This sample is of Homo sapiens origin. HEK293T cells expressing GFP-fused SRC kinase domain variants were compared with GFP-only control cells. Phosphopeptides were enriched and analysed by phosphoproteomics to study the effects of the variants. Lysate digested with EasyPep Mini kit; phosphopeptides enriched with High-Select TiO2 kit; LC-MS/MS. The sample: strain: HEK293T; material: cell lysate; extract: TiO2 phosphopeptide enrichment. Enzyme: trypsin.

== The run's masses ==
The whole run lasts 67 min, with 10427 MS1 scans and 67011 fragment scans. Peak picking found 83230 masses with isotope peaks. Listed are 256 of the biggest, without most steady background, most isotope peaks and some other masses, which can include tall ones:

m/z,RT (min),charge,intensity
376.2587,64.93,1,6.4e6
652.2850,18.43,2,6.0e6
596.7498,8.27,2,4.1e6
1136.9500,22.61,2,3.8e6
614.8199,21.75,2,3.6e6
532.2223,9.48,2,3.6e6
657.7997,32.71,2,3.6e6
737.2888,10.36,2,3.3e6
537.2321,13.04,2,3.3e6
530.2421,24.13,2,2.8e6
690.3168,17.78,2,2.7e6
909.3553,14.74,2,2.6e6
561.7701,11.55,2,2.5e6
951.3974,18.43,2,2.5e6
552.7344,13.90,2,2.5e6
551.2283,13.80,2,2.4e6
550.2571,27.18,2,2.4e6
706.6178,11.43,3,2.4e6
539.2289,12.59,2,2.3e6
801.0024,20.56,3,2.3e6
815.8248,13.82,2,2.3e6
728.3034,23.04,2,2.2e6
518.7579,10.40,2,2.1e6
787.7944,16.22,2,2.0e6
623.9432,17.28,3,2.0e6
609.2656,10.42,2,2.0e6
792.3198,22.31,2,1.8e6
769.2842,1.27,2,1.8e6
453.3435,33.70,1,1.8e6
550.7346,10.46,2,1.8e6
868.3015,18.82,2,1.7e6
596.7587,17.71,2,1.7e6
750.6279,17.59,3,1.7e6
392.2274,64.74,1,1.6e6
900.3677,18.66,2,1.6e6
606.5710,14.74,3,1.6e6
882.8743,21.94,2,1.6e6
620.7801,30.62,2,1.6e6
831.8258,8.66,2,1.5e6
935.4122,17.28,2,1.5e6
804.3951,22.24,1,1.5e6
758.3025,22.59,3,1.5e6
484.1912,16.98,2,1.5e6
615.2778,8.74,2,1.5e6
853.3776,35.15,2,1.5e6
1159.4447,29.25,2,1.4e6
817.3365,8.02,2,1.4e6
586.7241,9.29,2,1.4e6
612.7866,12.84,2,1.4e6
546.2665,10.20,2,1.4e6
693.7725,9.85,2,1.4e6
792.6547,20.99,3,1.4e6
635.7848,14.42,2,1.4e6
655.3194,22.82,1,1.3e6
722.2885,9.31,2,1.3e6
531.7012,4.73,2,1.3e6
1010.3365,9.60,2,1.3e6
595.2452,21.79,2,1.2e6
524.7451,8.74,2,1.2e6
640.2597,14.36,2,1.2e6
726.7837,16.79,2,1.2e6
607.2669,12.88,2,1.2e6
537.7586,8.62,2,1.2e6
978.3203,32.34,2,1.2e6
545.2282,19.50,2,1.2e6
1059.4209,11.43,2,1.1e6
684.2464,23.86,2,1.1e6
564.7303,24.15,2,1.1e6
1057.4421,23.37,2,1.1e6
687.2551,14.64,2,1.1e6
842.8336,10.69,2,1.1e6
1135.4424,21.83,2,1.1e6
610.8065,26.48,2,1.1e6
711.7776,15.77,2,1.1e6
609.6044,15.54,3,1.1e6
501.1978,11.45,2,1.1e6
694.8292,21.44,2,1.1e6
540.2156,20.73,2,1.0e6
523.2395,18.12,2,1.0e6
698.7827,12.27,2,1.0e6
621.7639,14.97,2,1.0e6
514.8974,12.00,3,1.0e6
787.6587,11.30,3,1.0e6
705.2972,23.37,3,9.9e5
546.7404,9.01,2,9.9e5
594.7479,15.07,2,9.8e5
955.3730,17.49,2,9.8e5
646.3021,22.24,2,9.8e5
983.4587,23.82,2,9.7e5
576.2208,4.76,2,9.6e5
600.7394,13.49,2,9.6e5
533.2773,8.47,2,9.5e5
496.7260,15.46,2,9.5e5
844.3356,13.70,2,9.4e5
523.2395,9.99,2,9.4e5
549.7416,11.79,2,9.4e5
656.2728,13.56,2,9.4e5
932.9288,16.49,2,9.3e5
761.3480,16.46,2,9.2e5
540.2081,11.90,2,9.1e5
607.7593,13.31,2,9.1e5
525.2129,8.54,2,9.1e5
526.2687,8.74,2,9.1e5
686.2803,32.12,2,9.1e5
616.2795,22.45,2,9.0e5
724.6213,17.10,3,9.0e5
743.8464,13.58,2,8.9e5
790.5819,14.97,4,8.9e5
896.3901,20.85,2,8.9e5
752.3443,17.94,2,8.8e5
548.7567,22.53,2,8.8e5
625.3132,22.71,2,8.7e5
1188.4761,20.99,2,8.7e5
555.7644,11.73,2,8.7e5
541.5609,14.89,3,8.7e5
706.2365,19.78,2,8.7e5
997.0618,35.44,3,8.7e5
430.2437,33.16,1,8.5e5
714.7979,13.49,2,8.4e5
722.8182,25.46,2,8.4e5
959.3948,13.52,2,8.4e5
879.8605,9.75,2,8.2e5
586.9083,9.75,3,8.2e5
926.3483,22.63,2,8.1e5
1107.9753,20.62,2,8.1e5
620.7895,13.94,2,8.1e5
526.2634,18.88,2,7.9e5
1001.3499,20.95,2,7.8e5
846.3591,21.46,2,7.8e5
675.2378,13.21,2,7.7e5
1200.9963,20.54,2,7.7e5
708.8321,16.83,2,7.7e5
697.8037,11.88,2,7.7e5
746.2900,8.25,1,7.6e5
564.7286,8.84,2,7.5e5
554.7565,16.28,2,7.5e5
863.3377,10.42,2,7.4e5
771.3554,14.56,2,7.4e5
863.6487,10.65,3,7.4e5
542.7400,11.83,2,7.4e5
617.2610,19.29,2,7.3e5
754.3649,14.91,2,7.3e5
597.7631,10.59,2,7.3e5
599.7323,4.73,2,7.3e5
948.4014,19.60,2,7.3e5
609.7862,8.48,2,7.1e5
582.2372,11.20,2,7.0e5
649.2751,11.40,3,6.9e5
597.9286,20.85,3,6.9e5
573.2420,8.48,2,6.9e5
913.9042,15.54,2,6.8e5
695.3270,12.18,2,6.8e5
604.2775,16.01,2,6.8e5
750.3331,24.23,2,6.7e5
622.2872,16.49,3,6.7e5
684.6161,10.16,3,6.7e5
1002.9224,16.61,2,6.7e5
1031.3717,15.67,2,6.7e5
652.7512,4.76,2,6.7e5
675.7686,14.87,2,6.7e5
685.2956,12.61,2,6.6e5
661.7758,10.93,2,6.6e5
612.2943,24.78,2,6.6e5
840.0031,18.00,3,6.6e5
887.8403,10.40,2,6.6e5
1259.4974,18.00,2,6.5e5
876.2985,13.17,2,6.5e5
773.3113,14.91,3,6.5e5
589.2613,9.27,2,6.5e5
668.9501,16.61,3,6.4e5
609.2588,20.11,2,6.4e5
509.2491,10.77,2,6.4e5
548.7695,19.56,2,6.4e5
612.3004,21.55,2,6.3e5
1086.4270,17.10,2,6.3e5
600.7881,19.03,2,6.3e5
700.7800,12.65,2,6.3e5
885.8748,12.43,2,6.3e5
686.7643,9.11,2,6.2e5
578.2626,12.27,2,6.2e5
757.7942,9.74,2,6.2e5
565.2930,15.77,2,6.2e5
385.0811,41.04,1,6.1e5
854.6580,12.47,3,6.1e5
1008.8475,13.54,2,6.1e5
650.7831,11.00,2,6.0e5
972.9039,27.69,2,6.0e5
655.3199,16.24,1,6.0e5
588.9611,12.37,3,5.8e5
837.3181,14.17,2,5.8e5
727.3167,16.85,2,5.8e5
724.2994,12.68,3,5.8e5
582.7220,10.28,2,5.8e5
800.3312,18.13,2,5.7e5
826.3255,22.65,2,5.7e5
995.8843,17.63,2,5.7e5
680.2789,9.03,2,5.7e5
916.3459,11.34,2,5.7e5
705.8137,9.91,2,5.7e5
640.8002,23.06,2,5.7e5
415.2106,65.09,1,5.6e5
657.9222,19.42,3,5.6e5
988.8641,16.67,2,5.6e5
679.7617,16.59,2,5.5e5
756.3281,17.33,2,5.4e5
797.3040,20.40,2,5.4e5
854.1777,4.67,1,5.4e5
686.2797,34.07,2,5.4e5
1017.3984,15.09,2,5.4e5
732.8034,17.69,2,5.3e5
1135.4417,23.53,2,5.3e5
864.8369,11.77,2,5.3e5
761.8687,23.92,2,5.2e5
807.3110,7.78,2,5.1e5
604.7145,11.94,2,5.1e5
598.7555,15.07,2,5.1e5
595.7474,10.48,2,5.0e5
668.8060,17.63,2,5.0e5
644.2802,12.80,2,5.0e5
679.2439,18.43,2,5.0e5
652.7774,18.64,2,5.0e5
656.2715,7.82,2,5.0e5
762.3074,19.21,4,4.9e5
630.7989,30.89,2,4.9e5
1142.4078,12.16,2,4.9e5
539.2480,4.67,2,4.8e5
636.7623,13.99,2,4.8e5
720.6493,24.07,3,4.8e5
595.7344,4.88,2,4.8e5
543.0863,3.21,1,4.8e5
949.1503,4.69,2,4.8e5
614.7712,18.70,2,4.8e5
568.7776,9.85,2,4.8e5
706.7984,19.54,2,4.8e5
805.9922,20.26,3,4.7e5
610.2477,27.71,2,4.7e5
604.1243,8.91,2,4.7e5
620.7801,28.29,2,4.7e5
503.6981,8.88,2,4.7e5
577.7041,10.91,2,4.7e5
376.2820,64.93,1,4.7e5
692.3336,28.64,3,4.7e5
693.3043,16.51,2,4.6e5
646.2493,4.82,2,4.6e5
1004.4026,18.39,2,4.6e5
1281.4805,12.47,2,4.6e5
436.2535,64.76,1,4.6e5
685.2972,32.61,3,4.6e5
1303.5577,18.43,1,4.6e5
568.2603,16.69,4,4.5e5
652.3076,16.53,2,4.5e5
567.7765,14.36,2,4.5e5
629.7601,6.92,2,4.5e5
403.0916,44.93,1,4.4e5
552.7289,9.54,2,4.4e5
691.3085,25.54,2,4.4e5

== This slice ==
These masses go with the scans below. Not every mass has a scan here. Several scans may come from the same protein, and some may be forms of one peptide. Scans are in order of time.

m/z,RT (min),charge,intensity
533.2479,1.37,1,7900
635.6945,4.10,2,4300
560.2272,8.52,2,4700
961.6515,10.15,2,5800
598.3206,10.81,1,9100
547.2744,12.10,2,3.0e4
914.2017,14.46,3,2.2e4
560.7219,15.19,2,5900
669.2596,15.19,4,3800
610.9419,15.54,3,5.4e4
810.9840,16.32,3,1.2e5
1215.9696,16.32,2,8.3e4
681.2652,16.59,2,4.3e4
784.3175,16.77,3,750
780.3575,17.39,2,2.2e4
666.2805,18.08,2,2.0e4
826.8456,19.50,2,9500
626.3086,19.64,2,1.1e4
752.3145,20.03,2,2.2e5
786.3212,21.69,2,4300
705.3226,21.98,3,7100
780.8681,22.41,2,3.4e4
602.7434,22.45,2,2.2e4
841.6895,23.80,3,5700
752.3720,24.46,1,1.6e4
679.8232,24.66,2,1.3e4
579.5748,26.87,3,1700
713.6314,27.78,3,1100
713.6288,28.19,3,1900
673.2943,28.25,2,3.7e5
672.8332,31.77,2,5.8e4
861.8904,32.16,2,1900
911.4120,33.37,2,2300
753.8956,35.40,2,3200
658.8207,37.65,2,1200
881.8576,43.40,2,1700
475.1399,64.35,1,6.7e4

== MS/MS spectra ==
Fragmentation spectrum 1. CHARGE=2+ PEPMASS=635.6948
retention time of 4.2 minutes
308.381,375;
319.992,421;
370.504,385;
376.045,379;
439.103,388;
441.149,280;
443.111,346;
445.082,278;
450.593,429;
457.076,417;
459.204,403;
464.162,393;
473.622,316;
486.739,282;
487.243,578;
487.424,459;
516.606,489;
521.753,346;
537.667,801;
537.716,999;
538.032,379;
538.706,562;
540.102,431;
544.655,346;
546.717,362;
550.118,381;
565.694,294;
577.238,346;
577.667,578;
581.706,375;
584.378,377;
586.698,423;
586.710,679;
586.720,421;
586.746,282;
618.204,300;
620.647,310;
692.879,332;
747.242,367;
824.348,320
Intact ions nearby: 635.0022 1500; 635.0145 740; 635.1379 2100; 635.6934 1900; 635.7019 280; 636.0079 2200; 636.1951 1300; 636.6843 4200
Peptide candidates: unassigned

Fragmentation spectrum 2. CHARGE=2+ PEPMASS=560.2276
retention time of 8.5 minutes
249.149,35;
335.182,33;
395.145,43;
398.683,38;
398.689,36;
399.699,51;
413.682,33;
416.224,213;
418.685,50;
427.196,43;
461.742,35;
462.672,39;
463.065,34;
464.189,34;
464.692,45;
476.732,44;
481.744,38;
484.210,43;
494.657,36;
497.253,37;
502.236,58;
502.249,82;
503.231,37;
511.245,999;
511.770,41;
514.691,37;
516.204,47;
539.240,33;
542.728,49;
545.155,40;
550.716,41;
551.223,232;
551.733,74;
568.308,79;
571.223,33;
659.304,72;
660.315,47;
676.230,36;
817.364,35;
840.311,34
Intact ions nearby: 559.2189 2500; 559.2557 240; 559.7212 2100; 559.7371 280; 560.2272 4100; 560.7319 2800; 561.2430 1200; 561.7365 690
Peptide candidates:
1) S(ph)VGHENPGSR	0.90
Fragment annotation: 398.689 = y_7^2+, 416.224 = y_4, 418.685 = y_8-NH3^2+, 427.196 = y_8^2+, 476.732 = y_9^2+, 511.245 = parent-H3PO4^2+, 551.223 = parent-H2O^2+, 659.304 = y_6, 840.311 = b_8-H2O

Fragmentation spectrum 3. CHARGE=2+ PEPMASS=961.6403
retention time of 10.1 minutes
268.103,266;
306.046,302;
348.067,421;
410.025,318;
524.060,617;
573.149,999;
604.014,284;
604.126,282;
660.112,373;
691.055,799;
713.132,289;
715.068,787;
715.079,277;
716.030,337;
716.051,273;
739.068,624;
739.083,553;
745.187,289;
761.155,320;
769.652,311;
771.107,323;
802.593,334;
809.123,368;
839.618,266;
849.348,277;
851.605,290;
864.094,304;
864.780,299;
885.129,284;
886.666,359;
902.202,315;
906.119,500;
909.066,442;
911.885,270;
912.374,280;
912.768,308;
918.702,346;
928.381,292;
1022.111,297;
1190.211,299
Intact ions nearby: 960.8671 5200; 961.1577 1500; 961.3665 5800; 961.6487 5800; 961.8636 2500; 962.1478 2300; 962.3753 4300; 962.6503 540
Peptide candidates: none found

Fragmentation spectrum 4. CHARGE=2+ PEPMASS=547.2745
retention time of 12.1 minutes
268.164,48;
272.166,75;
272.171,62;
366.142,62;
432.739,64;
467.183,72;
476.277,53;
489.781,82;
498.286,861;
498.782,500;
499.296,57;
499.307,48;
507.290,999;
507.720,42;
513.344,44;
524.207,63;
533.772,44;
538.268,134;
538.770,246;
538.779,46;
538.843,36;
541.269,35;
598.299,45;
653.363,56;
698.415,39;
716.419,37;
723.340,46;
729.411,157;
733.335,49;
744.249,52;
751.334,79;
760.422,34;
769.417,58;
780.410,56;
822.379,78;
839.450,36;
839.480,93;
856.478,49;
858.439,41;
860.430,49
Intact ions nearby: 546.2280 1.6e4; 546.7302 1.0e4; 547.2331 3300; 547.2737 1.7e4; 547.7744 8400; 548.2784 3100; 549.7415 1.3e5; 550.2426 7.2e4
Peptide candidates:
1) GGDIS(ph)KIAPR	0.40
2) none of these	0.60
Fragment annotation: 272.171 = y_2, 432.739 = y_7^2+, 498.286 = parent-H3PO4^2+, 538.268 = parent-H2O^2+, 538.770 = parent-NH3^2+, 653.363 = b_7-H3PO4, 723.340 = a_7, 733.335 = b_7-H2O, 751.334 = b_7, 822.379 = b_8

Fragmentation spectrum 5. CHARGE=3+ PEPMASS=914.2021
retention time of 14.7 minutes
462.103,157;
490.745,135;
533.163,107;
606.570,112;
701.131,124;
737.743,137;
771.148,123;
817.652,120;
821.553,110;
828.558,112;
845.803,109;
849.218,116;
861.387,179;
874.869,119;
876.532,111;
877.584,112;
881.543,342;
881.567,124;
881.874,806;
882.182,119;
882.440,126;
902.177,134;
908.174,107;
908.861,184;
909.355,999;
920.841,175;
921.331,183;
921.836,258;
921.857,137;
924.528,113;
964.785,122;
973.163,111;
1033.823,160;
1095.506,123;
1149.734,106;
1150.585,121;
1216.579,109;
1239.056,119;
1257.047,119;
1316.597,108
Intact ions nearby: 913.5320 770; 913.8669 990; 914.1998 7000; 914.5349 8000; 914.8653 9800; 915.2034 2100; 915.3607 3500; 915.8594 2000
Peptide candidates: unidentified

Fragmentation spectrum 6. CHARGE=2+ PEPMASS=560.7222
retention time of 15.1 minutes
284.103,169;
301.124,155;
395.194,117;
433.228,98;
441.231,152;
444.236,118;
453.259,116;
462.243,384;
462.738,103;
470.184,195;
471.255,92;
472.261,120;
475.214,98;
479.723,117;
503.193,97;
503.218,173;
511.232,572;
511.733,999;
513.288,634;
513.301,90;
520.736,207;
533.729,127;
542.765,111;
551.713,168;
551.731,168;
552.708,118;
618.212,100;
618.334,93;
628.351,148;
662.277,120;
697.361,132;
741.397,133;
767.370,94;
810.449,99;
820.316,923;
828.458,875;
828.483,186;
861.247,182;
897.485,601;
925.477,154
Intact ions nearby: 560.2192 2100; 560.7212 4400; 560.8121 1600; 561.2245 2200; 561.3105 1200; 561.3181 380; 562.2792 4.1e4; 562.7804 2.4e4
Peptide candidates:
1) YHSDDY(ph)IK	0.99
Fragment annotation: 301.124 = b_2, 470.184 = y_7-H2O^2+, 503.193 = b_4, 503.218 = y_3, 511.733 = parent-H3PO4^2+, 551.713 = parent-H2O^2+, 618.212 = b_5, 820.316 = y_6, 861.247 = b_6

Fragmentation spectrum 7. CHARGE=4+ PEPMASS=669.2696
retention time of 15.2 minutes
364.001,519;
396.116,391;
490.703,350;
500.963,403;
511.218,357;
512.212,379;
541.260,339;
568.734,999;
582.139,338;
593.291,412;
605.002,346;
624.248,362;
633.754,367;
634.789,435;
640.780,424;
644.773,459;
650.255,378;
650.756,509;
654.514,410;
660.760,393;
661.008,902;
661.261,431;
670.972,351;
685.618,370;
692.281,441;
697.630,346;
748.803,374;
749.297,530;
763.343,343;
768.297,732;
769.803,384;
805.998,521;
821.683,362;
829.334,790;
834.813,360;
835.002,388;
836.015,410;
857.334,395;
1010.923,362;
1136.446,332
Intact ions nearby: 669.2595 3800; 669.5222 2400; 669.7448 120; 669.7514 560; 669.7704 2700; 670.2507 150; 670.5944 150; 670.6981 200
Peptide candidates:
1) NGSLDS(ph)PGKQDTEEDEEEDEKDK	0.70
2) NGS(ph)LDSPGKQDTEEDEEEDEKDK	0.15
3) none of these	0.15
Fragment annotation (best match): 396.116 = int(LDS(ph)), 511.218 = y_8^2+, 568.734 = y_9^2+, 624.248 = y_10-H2O^2+, 644.773 = parent-H3PO4^4+, 763.343 = y_6, 768.297 = y_19^3+, 769.803 = b_14^2+, 805.998 = y_20^3+, 835.002 = y_21^3+, 1010.923 = y_17^2+, 1136.446 = y_9

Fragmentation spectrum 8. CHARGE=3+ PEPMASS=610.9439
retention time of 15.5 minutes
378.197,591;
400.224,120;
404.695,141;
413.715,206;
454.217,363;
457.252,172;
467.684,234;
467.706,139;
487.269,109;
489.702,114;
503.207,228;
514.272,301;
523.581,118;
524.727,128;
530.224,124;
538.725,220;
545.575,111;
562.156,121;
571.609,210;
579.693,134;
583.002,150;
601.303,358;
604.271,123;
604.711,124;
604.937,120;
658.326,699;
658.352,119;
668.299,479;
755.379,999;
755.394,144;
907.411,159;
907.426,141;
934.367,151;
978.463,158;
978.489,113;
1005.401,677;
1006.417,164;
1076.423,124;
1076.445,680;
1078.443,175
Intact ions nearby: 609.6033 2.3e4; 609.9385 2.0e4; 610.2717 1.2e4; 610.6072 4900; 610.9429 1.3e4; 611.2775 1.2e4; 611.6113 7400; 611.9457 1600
Peptide candidates:
1) TERPDS(ph)PAAAPGSGGAPGR	0.95
Fragment annotation: 378.197 = y_9^2+, 400.224 = y_4, 413.715 = y_10^2+, 454.217 = b_9-H3PO4^2+, 457.252 = y_5, 467.684 = b_8^2+, 503.207 = b_9^2+, 514.272 = y_6, 538.725 = b_10^2+, 601.303 = y_7, 604.937 = parent-H2O^3+, 658.326 = y_8, 668.299 = b_6-H3PO4, 755.379 = y_9, 907.426 = b_9-H3PO4, 934.367 = b_8, 978.463 = b_10-H3PO4, 1005.401 = b_9, 1076.445 = b_10

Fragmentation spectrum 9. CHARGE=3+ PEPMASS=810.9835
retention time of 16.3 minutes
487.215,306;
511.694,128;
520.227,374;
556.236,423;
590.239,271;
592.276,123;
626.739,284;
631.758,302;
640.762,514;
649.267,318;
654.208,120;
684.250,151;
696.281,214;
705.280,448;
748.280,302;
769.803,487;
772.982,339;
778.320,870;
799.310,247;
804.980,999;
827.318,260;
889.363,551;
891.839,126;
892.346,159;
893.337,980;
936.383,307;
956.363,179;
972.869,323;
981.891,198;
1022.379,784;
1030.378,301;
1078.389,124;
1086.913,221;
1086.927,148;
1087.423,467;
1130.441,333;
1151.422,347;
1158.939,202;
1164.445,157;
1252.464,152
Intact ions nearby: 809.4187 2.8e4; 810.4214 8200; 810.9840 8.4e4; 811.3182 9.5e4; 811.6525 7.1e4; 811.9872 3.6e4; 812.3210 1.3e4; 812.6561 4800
Peptide candidates:
1) NGSLDS(ph)PGKQDTEEDEEEDEK	0.99
Fragment annotation: 487.215 = b_5, 511.694 = y_8^2+, 520.227 = y_4, 556.236 = b_6-H3PO4, 590.239 = b_11^2+, 626.739 = y_10^2+, 631.758 = b_12-H2O^2+, 640.762 = b_12^2+, 649.267 = y_5, 654.208 = b_6, 684.250 = y_11^2+, 696.281 = b_13-H2O^2+, 705.280 = b_13^2+, 748.280 = y_12^2+, 769.803 = b_14^2+, 778.320 = y_6, 804.980 = parent-H2O^3+, 827.318 = b_15^2+, 889.363 = y_15^2+, 891.839 = b_16^2+, 892.346 = b_16^2+ 13C, 893.337 = y_7, 936.383 = b_9, 956.363 = b_17^2+, 972.869 = y_16^2+, 1022.379 = y_8, 1030.378 = y_17^2+, 1078.389 = b_19^2+, 1086.927 = y_18^2+, 1130.441 = y_19^2+, 1151.422 = y_9, 1158.939 = y_20^2+, 1252.464 = y_10

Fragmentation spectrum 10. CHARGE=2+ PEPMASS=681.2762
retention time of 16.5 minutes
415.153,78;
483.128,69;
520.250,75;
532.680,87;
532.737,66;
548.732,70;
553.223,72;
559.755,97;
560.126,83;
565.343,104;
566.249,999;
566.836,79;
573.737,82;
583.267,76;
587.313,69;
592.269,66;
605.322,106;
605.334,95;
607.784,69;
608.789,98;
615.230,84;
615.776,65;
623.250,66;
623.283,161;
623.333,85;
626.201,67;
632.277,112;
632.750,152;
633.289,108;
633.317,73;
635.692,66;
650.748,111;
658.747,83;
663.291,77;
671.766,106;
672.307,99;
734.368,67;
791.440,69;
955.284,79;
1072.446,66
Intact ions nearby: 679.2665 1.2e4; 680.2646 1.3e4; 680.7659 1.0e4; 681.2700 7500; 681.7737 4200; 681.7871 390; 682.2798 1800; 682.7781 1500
Peptide candidates:
1) DDPY(ph)WSENKK	0.55
2) none of these	0.45
Fragment annotation: 566.249 = y_8^2+, 587.313 = y_5-H2O, 605.322 = y_5, 632.277 = parent-H3PO4^2+, 955.284 = b_7-H2O

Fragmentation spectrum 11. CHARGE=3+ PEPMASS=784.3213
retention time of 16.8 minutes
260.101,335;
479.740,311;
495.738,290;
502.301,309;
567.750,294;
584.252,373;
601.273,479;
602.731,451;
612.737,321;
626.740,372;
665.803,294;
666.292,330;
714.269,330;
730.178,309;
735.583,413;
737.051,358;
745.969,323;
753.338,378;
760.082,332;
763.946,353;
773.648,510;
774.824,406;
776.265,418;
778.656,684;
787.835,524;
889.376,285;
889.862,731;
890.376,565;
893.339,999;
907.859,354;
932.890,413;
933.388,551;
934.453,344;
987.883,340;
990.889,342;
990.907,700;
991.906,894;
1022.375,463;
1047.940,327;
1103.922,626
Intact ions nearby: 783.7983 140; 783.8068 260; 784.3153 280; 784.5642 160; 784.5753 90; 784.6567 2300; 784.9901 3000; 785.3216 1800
Compared with scan 9, the neutral mass is about 79.99 Da lighter. Shared peaks include scan 9's y_7, y_8, y_10^2+ and y_15^2+. Moved by the same mass, divided by the ion's charge: that scan's y_16^2+ to 932.890.
Peptide candidates:
1) NGSLDSPGKQDTEEDEEEDEK	0.90
Fragment annotation: 626.740 = y_10^2+, 778.656 = parent-NH3^3+, 889.376 = y_15^2+, 893.339 = y_7, 907.859 = b_17-NH3^2+, 932.890 = y_16^2+, 933.388 = y_16^2+ 13C, 1022.375 = y_8

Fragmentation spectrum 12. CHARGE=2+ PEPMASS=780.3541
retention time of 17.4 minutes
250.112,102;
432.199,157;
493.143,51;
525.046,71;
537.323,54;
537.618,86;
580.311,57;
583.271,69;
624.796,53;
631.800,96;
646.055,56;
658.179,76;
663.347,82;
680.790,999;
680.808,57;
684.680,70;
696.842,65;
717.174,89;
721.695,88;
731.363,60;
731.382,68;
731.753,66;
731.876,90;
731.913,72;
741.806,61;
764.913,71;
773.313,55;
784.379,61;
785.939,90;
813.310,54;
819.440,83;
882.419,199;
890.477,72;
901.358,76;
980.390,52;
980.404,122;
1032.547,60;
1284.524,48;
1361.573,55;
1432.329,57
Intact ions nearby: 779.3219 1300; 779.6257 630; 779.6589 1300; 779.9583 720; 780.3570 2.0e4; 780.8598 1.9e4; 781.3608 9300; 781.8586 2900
Peptide candidates:
1) AKPPADPAAAAS(ph)PC(cam)R	0.90
Fragment annotation: 432.199 = y_3, 580.311 = b_6, 583.271 = y_12-H3PO4^2+, 631.800 = y_13-H3PO4^2+, 680.790 = y_13^2+, 731.363 = parent-H3PO4^2+, 819.440 = b_9, 882.419 = y_9-H3PO4, 890.477 = b_10, 980.404 = y_9

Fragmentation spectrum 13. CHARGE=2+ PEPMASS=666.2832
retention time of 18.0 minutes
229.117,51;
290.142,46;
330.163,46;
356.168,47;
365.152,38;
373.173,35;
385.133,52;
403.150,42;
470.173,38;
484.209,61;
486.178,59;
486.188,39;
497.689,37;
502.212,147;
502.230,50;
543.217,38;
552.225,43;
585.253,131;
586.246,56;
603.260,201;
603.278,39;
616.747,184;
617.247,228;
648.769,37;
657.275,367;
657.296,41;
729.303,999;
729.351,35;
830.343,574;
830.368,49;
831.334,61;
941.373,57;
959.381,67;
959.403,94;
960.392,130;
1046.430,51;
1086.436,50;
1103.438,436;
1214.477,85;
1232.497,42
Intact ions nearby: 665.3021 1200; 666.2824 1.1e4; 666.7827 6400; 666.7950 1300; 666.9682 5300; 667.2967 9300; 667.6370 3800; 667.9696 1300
Peptide candidates:
1) VEGSETPY(ph)VDR	0.99
Fragment annotation: 229.117 = b_2, 290.142 = y_2, 365.152 = y_5^2+, 373.173 = b_4, 484.209 = b_5-H2O, 502.212 = b_5, 543.217 = y_9-H2O^2+, 552.225 = y_9^2+, 585.253 = b_6-H2O, 603.260 = b_6, 616.747 = y_10^2+, 617.247 = y_10^2+ 13C, 657.275 = parent-H2O^2+, 729.303 = y_5, 830.343 = y_6, 941.373 = y_7-H2O, 959.381 = y_7, 1046.430 = y_8, 1086.436 = y_9-NH3, 1103.438 = y_9, 1214.477 = y_10-H2O, 1232.497 = y_10

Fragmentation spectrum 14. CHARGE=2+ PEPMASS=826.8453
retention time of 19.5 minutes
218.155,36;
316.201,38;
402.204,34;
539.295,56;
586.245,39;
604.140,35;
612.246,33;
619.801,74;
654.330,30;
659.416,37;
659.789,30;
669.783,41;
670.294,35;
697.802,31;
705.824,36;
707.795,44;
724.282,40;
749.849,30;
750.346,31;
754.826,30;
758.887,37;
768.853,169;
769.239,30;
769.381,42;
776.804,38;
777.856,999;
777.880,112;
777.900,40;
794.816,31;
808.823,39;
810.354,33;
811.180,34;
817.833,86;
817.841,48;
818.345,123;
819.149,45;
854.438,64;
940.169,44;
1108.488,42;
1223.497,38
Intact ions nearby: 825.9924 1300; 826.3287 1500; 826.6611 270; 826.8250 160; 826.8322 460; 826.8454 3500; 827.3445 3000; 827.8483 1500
Peptide candidates:
1) GSGDISS(ph)DSIDHSPAK	0.45
2) GSGDIS(ph)SDSIDHSPAK	0.45
Fragment annotation (best match): 539.295 = y_5, 586.245 = b_7-H3PO4, 612.246 = y_11^2+, 619.801 = y_12-H3PO4^2+, 654.330 = y_6, 659.789 = y_12-H2O^2+, 705.824 = y_14-H3PO4^2+, 754.826 = y_14^2+, 777.856 = parent-H3PO4^2+, 817.841 = parent-H2O^2+, 818.345 = parent-NH3^2+, 854.438 = y_8, 1223.497 = y_11

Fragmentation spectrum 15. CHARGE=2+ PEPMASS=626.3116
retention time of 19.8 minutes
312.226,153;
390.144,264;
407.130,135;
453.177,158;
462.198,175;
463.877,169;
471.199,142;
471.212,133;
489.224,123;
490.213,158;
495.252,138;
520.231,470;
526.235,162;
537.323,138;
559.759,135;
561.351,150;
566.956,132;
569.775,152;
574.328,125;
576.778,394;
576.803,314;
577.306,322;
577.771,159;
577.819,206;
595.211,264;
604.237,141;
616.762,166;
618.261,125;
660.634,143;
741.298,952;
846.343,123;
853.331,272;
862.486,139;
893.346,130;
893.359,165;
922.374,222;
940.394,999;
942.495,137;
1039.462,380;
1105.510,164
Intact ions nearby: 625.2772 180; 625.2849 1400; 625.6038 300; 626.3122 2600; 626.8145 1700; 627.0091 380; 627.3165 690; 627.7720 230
Peptide candidates:
1) VLVAQHDVY(ph)K	0.99
Fragment annotation: 312.226 = b_3, 390.144 = y_2, 471.199 = y_3-H2O, 520.231 = y_8^2+, 576.778 = y_9^2+, 604.237 = y_4, 741.298 = y_5, 862.486 = b_8, 922.374 = y_7-H2O, 940.394 = y_7, 1039.462 = y_8, 1105.510 = b_9

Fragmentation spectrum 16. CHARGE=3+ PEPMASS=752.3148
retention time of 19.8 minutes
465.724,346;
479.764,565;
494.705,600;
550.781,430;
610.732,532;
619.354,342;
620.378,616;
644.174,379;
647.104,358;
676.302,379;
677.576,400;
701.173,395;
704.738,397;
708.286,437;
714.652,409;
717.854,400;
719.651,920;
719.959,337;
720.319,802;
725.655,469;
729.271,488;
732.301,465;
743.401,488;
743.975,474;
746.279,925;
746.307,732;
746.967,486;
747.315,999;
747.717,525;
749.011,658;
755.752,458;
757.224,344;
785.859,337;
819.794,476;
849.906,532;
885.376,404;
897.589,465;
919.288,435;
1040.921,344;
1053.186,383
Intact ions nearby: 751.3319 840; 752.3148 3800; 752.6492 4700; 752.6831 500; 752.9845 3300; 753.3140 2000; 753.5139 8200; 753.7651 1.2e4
Peptide candidates: no peptide assigned

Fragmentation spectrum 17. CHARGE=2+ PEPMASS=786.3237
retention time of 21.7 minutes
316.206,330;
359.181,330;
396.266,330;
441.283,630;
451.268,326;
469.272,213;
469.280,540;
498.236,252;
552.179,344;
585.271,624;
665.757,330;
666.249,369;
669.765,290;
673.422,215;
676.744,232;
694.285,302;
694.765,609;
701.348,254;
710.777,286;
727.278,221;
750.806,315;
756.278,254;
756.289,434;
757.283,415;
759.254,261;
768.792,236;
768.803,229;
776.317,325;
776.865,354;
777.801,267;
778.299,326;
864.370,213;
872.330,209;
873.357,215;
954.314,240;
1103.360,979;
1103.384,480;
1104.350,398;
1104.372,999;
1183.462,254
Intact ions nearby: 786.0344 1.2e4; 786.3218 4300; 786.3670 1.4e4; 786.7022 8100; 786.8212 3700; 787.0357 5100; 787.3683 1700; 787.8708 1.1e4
Peptide candidates:
1) ALGNIC(cam)Y(ph)DSHEGR	0.99
Fragment annotation: 441.283 = a_5, 451.268 = b_5-H2O, 469.280 = b_5, 498.236 = y_4, 552.179 = y_8^2+, 585.271 = y_5, 665.757 = y_10^2+, 750.806 = y_12^2+, 777.801 = parent-NH3^2+, 778.299 = parent-NH3^2+ 13C, 872.330 = b_7, 1103.360 = y_8, 1104.372 = y_8 13C

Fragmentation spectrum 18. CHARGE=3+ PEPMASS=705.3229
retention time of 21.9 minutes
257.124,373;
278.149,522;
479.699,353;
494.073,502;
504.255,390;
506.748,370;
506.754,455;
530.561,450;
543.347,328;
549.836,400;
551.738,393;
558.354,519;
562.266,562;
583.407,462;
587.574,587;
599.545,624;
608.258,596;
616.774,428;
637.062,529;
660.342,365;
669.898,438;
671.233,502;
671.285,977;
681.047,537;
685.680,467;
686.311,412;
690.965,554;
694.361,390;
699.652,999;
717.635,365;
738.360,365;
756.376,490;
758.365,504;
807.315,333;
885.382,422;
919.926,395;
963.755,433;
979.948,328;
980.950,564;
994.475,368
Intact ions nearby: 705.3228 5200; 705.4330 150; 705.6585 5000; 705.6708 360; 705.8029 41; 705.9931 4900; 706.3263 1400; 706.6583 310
Peptide candidates:
1) RPLEMEQQQAY(ph)RPEMK	0.90
Fragment annotation: 278.149 = y_2, 504.255 = y_4, 506.748 = b_8^2+, 551.738 = y_8^2+, 562.266 = b_9-NH3^2+, 660.342 = y_5, 671.285 = y_10-NH3^2+, 699.652 = parent-NH3^3+, 738.360 = b_6-H2O, 756.376 = b_6, 885.382 = y_6-H2O, 994.475 = b_8-H2O

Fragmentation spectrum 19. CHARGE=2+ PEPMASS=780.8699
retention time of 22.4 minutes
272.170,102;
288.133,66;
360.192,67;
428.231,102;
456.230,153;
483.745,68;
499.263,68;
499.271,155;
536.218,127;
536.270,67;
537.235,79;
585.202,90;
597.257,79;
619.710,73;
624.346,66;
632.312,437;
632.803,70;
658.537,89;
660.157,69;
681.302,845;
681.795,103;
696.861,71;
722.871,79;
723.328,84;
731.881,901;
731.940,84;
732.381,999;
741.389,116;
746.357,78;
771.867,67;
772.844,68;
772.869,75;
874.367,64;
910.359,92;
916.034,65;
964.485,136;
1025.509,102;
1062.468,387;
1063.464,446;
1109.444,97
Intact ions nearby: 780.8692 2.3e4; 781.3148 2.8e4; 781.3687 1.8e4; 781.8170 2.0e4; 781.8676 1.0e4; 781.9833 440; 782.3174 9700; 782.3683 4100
Peptide candidates:
1) AKPAMPQDSVPS(ph)PR	0.90
Fragment annotation: 272.170 = y_2, 428.231 = int(KPAM), 499.271 = b_5, 536.218 = y_4, 597.257 = y_10^2+, 624.346 = y_6-H3PO4, 632.312 = y_12-H3PO4^2+, 681.302 = y_12^2+, 731.881 = parent-H3PO4^2+, 732.381 = parent-H3PO4^2+ 13C, 771.867 = parent-H2O^2+, 964.485 = y_9-H3PO4, 1025.509 = b_10, 1062.468 = y_9, 1063.464 = y_9 13C

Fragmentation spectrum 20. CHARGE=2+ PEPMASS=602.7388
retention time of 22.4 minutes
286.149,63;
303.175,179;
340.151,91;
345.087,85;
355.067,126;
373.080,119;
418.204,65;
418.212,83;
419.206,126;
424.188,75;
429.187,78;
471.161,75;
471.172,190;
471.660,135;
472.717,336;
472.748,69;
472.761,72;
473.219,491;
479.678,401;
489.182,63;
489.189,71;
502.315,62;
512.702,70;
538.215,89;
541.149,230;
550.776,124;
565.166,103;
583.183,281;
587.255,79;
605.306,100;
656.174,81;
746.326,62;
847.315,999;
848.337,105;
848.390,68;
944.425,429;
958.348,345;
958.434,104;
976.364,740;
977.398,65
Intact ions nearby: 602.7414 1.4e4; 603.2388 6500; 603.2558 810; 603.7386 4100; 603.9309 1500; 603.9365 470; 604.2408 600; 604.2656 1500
Peptide candidates:
1) EVEY(ph)WDQR	0.99
Fragment annotation: 286.149 = y_2-NH3, 303.175 = y_2, 340.151 = b_3-H2O, 345.087 = int(EY(ph)-CO), 355.067 = int(EY(ph)-H2O), 373.080 = int(EY(ph)), 418.204 = y_3, 479.678 = y_6-H2O^2+, 538.215 = y_7^2+, 583.183 = b_4-H2O, 587.255 = y_4-NH3, 847.315 = y_5, 958.348 = y_6-H2O, 976.364 = y_6

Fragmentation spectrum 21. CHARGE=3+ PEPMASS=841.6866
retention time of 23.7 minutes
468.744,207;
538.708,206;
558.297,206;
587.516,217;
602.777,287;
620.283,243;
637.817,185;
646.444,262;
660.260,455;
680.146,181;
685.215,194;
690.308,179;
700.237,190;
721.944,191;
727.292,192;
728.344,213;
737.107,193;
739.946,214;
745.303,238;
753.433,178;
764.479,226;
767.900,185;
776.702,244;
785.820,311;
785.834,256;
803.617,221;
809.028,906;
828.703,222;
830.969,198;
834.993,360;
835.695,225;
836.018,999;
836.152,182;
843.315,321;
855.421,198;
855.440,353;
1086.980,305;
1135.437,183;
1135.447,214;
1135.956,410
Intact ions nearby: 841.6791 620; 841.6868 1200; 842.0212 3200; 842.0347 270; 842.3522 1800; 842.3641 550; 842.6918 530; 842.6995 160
Peptide candidates:
1) RPAS(ph)PSS(ph)PEHLPAT(ph)PAESPAQR	0.25
2) RPASPS(ph)S(ph)PEHLPAT(ph)PAESPAQR	0.10
3) RPAS(ph)PS(ph)SPEHLPAT(ph)PAESPAQR	0.10
4) none of these	0.55
Fragment annotation (best match): 558.297 = y_5, 602.777 = y_11^2+, 660.260 = b_11^2+, 745.303 = b_7-H3PO4, 785.820 = b_14-H3PO4^2+, 809.028 = parent-H3PO4^3+, 836.018 = parent-NH3^3+, 1135.447 = y_20^2+, 1135.956 = y_20^2+ 13C

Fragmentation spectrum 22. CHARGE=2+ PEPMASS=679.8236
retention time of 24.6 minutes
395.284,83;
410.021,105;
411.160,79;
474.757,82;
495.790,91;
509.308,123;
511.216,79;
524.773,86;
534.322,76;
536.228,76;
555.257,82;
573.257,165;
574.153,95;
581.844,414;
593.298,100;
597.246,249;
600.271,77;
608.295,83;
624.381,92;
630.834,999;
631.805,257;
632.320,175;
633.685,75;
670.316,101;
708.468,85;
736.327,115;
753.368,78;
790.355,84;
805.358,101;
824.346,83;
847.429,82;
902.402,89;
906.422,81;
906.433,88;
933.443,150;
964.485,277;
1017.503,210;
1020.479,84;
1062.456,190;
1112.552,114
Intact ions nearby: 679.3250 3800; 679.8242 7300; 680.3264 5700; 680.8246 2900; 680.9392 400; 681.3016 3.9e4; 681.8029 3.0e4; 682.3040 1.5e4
Peptide candidates:
1) TLIKS(ph)EPVS(ph)PK	0.95
Fragment annotation: 411.160 = y_3, 509.308 = y_5-H3PO4, 630.834 = parent-H3PO4^2+, 736.327 = y_6, 805.358 = y_7-H3PO4, 933.443 = y_8-H3PO4, 1017.503 = b_9-H3PO4

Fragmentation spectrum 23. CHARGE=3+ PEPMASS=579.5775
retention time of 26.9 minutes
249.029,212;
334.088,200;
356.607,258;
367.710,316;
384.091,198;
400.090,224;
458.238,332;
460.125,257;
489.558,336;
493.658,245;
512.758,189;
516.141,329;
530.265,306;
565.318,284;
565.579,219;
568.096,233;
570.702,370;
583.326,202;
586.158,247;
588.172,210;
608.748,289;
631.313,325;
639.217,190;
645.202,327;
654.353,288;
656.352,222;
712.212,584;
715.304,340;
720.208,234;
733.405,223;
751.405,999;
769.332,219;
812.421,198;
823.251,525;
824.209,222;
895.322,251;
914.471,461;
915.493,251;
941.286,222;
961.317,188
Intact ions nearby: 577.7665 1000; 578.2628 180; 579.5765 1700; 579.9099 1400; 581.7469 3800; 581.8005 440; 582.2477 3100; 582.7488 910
Peptide candidates:
1) FC(cam)SY(ph)GQYPADLAHK	0.70
2) FC(cam)S(ph)YGQYPADLAHK	0.20
Fragment annotation (best match): 512.758 = y_9-H2O^2+, 565.318 = y_5-H2O, 583.326 = y_5, 654.353 = y_6, 715.304 = y_12^2+, 733.405 = y_7-H2O, 751.405 = y_7, 823.251 = b_6, 914.471 = y_8

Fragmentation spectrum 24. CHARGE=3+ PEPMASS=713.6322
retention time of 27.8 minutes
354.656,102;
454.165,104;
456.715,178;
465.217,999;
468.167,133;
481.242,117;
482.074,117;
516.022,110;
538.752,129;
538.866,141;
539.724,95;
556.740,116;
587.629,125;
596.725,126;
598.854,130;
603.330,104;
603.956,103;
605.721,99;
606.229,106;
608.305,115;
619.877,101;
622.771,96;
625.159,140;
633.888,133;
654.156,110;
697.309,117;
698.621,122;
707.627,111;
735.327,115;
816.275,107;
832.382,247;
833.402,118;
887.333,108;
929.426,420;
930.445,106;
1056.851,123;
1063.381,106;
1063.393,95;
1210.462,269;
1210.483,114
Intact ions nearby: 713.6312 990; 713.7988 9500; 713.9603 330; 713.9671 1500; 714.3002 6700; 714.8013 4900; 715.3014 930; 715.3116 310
Peptide candidates:
1) ERTS(ph)S(ph)LTQFPPSQSEER	0.40
2) ERT(ph)S(ph)SLTQFPPSQSEER	0.20
3) ERT(ph)SS(ph)LTQFPPSQSEER	0.15
4) ERTSS(ph)LT(ph)QFPPSQSEER	0.05
5) none of these	0.20
Fragment annotation (best match): 456.715 = y_8-NH3^2+, 465.217 = y_8^2+, 468.167 = b_7^2+, 538.752 = y_9^2+, 556.740 = b_9-H3PO4^2+, 596.725 = b_9-H2O^2+, 605.721 = b_9^2+, 697.309 = b_12-H3PO4^2+, 707.627 = parent-H2O^3+, 735.327 = y_6, 816.275 = b_6-H2O, 832.382 = y_7, 929.426 = y_8, 1063.381 = b_8, 1210.462 = b_9

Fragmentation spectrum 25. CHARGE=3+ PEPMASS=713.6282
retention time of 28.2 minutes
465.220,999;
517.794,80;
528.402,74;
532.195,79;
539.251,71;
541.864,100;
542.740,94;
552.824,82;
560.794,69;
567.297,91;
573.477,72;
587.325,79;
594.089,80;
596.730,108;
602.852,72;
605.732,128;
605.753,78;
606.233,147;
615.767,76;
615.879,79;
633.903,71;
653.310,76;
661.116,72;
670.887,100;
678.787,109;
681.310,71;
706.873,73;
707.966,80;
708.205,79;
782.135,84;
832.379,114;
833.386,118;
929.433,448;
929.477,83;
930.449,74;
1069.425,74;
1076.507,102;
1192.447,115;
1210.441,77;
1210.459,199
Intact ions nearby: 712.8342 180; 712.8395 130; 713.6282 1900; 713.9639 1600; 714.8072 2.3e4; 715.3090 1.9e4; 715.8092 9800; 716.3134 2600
Peptide candidates:
1) ERTS(ph)S(ph)LTQFPPSQSEER	0.35
2) ERT(ph)S(ph)SLTQFPPSQSEER	0.15
3) ERT(ph)SS(ph)LTQFPPSQSEER	0.15
4) ERTSS(ph)LT(ph)QFPPSQSEER	0.10
5) none of these	0.25
Fragment annotation (best match): 465.220 = y_8^2+, 532.195 = b_8^2+, 596.730 = b_9-H2O^2+, 605.732 = b_9^2+, 606.233 = b_9^2+ 13C, 653.310 = y_11^2+, 707.966 = parent-NH3^3+, 832.379 = y_7, 833.386 = y_7 13C, 929.433 = y_8, 1076.507 = y_9, 1192.447 = b_9-H2O, 1210.459 = b_9

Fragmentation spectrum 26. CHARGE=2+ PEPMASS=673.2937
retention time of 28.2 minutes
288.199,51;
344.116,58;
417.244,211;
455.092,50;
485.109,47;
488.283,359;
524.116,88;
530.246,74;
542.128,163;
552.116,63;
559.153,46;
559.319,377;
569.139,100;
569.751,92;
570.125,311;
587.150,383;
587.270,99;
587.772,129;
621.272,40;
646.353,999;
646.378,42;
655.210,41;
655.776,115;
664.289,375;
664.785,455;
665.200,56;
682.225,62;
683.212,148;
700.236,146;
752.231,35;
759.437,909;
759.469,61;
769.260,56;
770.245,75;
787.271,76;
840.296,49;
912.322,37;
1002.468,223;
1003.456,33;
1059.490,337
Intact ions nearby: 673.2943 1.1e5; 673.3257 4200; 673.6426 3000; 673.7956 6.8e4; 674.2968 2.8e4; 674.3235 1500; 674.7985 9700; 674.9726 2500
Peptide candidates:
1) DGNGY(ph)ISAAELR	0.99
Fragment annotation: 288.199 = y_2, 344.116 = b_4, 417.244 = y_3, 488.283 = y_4, 530.246 = y_9^2+, 559.153 = a_5, 559.319 = y_5, 569.139 = b_5-H2O, 570.125 = b_5-NH3, 587.150 = b_5, 587.270 = y_10^2+, 587.772 = y_10^2+ 13C, 646.353 = y_6, 664.289 = parent-H2O^2+, 664.785 = parent-NH3^2+, 682.225 = b_6-H2O, 683.212 = b_6-NH3, 700.236 = b_6, 759.437 = y_7, 769.260 = b_7-H2O, 770.245 = b_7-NH3, 787.271 = b_7, 840.296 = b_8-H2O, 912.322 = b_9-NH3, 1002.468 = y_8, 1059.490 = y_9

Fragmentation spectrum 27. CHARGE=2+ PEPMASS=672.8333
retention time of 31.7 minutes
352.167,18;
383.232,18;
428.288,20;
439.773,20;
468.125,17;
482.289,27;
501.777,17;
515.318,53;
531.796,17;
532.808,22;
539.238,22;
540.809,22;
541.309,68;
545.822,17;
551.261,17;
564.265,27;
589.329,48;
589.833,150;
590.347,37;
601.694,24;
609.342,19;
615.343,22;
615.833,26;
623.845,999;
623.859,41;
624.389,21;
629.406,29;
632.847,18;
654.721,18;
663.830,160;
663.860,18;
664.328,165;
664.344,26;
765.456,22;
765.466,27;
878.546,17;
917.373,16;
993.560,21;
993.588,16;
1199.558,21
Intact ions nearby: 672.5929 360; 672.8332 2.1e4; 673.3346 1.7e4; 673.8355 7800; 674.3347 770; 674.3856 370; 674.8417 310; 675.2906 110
Peptide candidates:
1) S(ph)PSDLHISPLAK	0.99
Fragment annotation: 383.232 = y_7^2+, 428.288 = y_4, 439.773 = y_8^2+, 515.318 = y_5, 531.796 = y_10-H2O^2+, 540.809 = y_10^2+, 564.265 = b_10^2+, 589.329 = y_11^2+, 623.845 = parent-H3PO4^2+, 663.830 = parent-H2O^2+, 664.328 = parent-NH3^2+, 765.466 = y_7, 878.546 = y_8, 917.373 = b_8, 993.560 = y_9

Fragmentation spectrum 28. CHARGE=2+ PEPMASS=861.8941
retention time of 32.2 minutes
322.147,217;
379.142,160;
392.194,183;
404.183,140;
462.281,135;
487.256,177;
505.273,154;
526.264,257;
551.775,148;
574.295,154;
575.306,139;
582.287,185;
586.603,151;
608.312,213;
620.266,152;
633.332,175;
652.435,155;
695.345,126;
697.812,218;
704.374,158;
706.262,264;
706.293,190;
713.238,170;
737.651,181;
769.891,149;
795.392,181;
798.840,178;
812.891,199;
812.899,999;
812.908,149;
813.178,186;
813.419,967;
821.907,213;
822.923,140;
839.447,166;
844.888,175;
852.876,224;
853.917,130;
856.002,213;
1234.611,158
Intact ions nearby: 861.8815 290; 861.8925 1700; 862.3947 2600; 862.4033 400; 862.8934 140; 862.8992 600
Peptide candidates:
1) DIYLS(ph)PDRTGSSFGK	0.90
Fragment annotation: 487.256 = b_4-H2O, 505.273 = b_4, 526.264 = y_10^2+, 574.295 = b_5-H3PO4, 582.287 = y_6, 812.899 = parent-H3PO4^2+, 839.447 = y_8, 852.876 = parent-H2O^2+

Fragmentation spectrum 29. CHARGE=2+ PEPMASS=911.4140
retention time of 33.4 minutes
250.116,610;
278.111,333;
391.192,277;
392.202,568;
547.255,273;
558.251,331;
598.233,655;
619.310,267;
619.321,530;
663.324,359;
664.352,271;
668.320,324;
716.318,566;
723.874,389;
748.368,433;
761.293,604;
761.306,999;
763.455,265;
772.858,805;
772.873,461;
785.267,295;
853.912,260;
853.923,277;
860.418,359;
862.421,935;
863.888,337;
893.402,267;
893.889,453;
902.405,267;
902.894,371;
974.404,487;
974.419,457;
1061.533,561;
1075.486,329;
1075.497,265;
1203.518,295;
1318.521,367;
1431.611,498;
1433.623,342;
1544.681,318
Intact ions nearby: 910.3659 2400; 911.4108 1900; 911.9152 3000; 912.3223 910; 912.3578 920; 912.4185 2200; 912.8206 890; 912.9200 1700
Peptide candidates:
1) NYILDQTNVYGS(ph)AQR	0.98
Fragment annotation: 250.116 = a_2, 278.111 = b_2, 391.192 = b_3, 598.233 = y_5, 619.310 = b_5, 663.324 = y_6-H3PO4, 716.318 = y_12^2+, 723.874 = y_13-H3PO4^2+, 761.293 = y_6, 772.858 = y_13^2+, 862.421 = parent-H3PO4^2+, 902.405 = parent-H2O^2+, 902.894 = parent-NH3^2+, 974.404 = y_8, 1061.533 = b_9, 1203.518 = y_10, 1318.521 = y_11, 1431.611 = y_12, 1544.681 = y_13

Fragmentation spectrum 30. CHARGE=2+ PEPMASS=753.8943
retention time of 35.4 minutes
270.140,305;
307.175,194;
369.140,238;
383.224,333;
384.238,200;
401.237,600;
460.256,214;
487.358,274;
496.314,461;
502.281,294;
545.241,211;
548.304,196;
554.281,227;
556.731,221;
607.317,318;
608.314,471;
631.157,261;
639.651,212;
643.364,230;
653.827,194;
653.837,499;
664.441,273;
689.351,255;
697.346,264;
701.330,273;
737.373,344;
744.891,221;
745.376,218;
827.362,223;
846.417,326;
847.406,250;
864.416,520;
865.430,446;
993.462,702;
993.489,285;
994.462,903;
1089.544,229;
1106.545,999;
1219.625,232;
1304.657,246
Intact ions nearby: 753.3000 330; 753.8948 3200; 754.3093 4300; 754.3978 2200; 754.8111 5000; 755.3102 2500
Peptide candidates:
1) ISSLLEEQFQQGK	0.99
Fragment annotation: 270.140 = b_3-H2O, 383.224 = b_4-H2O, 401.237 = b_4, 496.314 = b_5-H2O, 607.317 = y_5, 643.364 = b_6, 653.837 = y_11^2+, 697.346 = y_12^2+, 744.891 = parent-H2O^2+, 745.376 = parent-NH3^2+, 864.416 = y_7, 993.462 = y_8, 1106.545 = y_9, 1219.625 = y_10

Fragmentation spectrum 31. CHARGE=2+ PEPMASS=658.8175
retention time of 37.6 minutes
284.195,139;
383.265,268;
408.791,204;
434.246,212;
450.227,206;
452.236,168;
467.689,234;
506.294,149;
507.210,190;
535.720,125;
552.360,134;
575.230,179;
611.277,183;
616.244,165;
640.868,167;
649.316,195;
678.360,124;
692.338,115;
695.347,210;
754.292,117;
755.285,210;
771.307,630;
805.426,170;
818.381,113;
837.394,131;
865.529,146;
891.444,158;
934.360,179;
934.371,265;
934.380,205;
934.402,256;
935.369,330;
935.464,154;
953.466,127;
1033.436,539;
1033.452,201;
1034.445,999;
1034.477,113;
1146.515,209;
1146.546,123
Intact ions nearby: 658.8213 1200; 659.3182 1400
Peptide candidates:
1) GLIVYC(cam)VTS(ph)PK	0.95
Fragment annotation: 284.195 = b_3, 383.265 = b_4, 467.689 = y_7^2+, 611.277 = y_5, 771.307 = y_6, 805.426 = b_7, 934.371 = y_7, 935.464 = y_8-H3PO4, 1033.436 = y_8, 1146.515 = y_9

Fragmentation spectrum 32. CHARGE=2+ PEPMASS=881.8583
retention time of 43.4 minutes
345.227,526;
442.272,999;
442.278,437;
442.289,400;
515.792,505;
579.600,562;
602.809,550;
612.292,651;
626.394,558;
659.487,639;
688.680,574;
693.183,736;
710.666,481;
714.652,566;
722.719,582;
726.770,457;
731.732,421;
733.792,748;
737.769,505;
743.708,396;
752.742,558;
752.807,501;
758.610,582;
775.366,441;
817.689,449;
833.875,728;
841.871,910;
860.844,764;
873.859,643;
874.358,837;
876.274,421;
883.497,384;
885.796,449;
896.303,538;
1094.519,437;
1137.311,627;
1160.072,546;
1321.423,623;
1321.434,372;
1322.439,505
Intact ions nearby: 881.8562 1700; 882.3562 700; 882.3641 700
Peptide candidates:
1) (pyro)-QWY(ph)ESHY(ph)ALPLGR	0.50
2) (pyro)-QWY(ph)ES(ph)HYALPLGR	0.25
3) (pyro)-QWYES(ph)HY(ph)ALPLGR	0.10
Fragment annotation (best match): 345.227 = y_3, 442.278 = y_4, 626.394 = y_6, 876.274 = b_6-H2O, 1137.311 = b_7, 1321.434 = b_9, 1322.439 = b_9 13C

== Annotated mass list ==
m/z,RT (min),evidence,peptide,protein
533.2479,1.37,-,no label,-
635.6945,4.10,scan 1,no label,-
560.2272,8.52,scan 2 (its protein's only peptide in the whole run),S(ph)VGHENPGSR,MLF1 (rests on one peptide)
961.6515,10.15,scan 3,no label,-
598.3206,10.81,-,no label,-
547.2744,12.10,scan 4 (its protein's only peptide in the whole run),GGDIS(ph)KIAPR (only a guess),"LGALS8, if the peptide is right (rests on one peptide)"
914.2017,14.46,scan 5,no label,-
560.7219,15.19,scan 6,YHSDDY(ph)IK,HDAC1
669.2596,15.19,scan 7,NGSLDS(ph)PGKQDTEEDEEEDEKDK (site uncertain),NUDC
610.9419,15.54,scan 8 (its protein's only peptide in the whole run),TERPDS(ph)PAAAPGSGGAPGR,SALL3 (rests on one peptide)
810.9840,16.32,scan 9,NGSLDS(ph)PGKQDTEEDEEEDEK,NUDC
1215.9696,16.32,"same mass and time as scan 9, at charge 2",NGSLDS(ph)PGKQDTEEDEEEDEK,NUDC
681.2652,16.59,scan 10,DDPY(ph)WSENKK (uncertain),"SLTM, if the peptide is right"
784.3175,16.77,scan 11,NGSLDSPGKQDTEEDEEEDEK,NUDC
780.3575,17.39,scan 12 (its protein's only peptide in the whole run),AKPPADPAAAAS(ph)PC(cam)R,EGLN1 (rests on one peptide)
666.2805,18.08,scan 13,VEGSETPY(ph)VDR,ESS2
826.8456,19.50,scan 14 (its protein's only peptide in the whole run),GSGDISS(ph)DSIDHSPAK (site uncertain),SUV39H2 (rests on one peptide)
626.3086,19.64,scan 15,VLVAQHDVY(ph)K,ETFA
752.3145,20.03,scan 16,no label,-
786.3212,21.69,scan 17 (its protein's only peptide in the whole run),ALGNIC(cam)Y(ph)DSHEGR,RAP1GDS1 (rests on one peptide)
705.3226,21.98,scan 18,RPLEMEQQQAY(ph)RPEMK,HNRNPUL1
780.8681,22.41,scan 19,AKPAMPQDSVPS(ph)PR,ACLY
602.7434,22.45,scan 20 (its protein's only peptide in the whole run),EVEY(ph)WDQR,EEF1AKMT4 (or a close relative) (rests on one peptide)
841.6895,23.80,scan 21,RPAS(ph)PSS(ph)PEHLPAT(ph)PAESPAQR (only a guess),"SUDS3, if the peptide is right"
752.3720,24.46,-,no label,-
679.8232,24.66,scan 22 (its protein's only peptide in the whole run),TLIKS(ph)EPVS(ph)PK,CHD9 (rests on one peptide)
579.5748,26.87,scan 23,FC(cam)SY(ph)GQYPADLAHK (site uncertain),APC
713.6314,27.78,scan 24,ERTS(ph)S(ph)LTQFPPSQSEER (only a guess),"RANBP3, if the peptide is right"
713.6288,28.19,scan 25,ERTS(ph)S(ph)LTQFPPSQSEER (only a guess),"RANBP3, if the peptide is right"
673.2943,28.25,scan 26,DGNGY(ph)ISAAELR,CALM1
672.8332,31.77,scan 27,S(ph)PSDLHISPLAK,WIZ
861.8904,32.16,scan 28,DIYLS(ph)PDRTGSSFGK,ZRSR2
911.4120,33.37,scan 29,NYILDQTNVYGS(ph)AQR,HNRNPUL1
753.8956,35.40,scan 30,ISSLLEEQFQQGK,RPS8
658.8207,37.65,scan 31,GLIVYC(cam)VTS(ph)PK,RAPGEF6
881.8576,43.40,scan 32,(pyro)-QWY(ph)ESHY(ph)ALPLGR (site uncertain),RPS8
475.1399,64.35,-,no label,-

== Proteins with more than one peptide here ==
- Scans 7, 9 and 11: 2 peptides of Nuclear migration protein nudC (NUDC, Q9Y266). These scans cover residues 134-156 of its 331 residues.
- Scans 18 and 29: 2 peptides of Heterogeneous nuclear ribonucleoprotein U-like protein 1 (HNRNPUL1, Q9BUJ2). These scans cover residues 127-142 and 501-515 of its 856 residues.
- Scans 30 and 32: 2 peptides of Small ribosomal subunit protein eS8 (RPS8, P62241). These scans cover residues 111-123 and 158-170 of its 208 residues.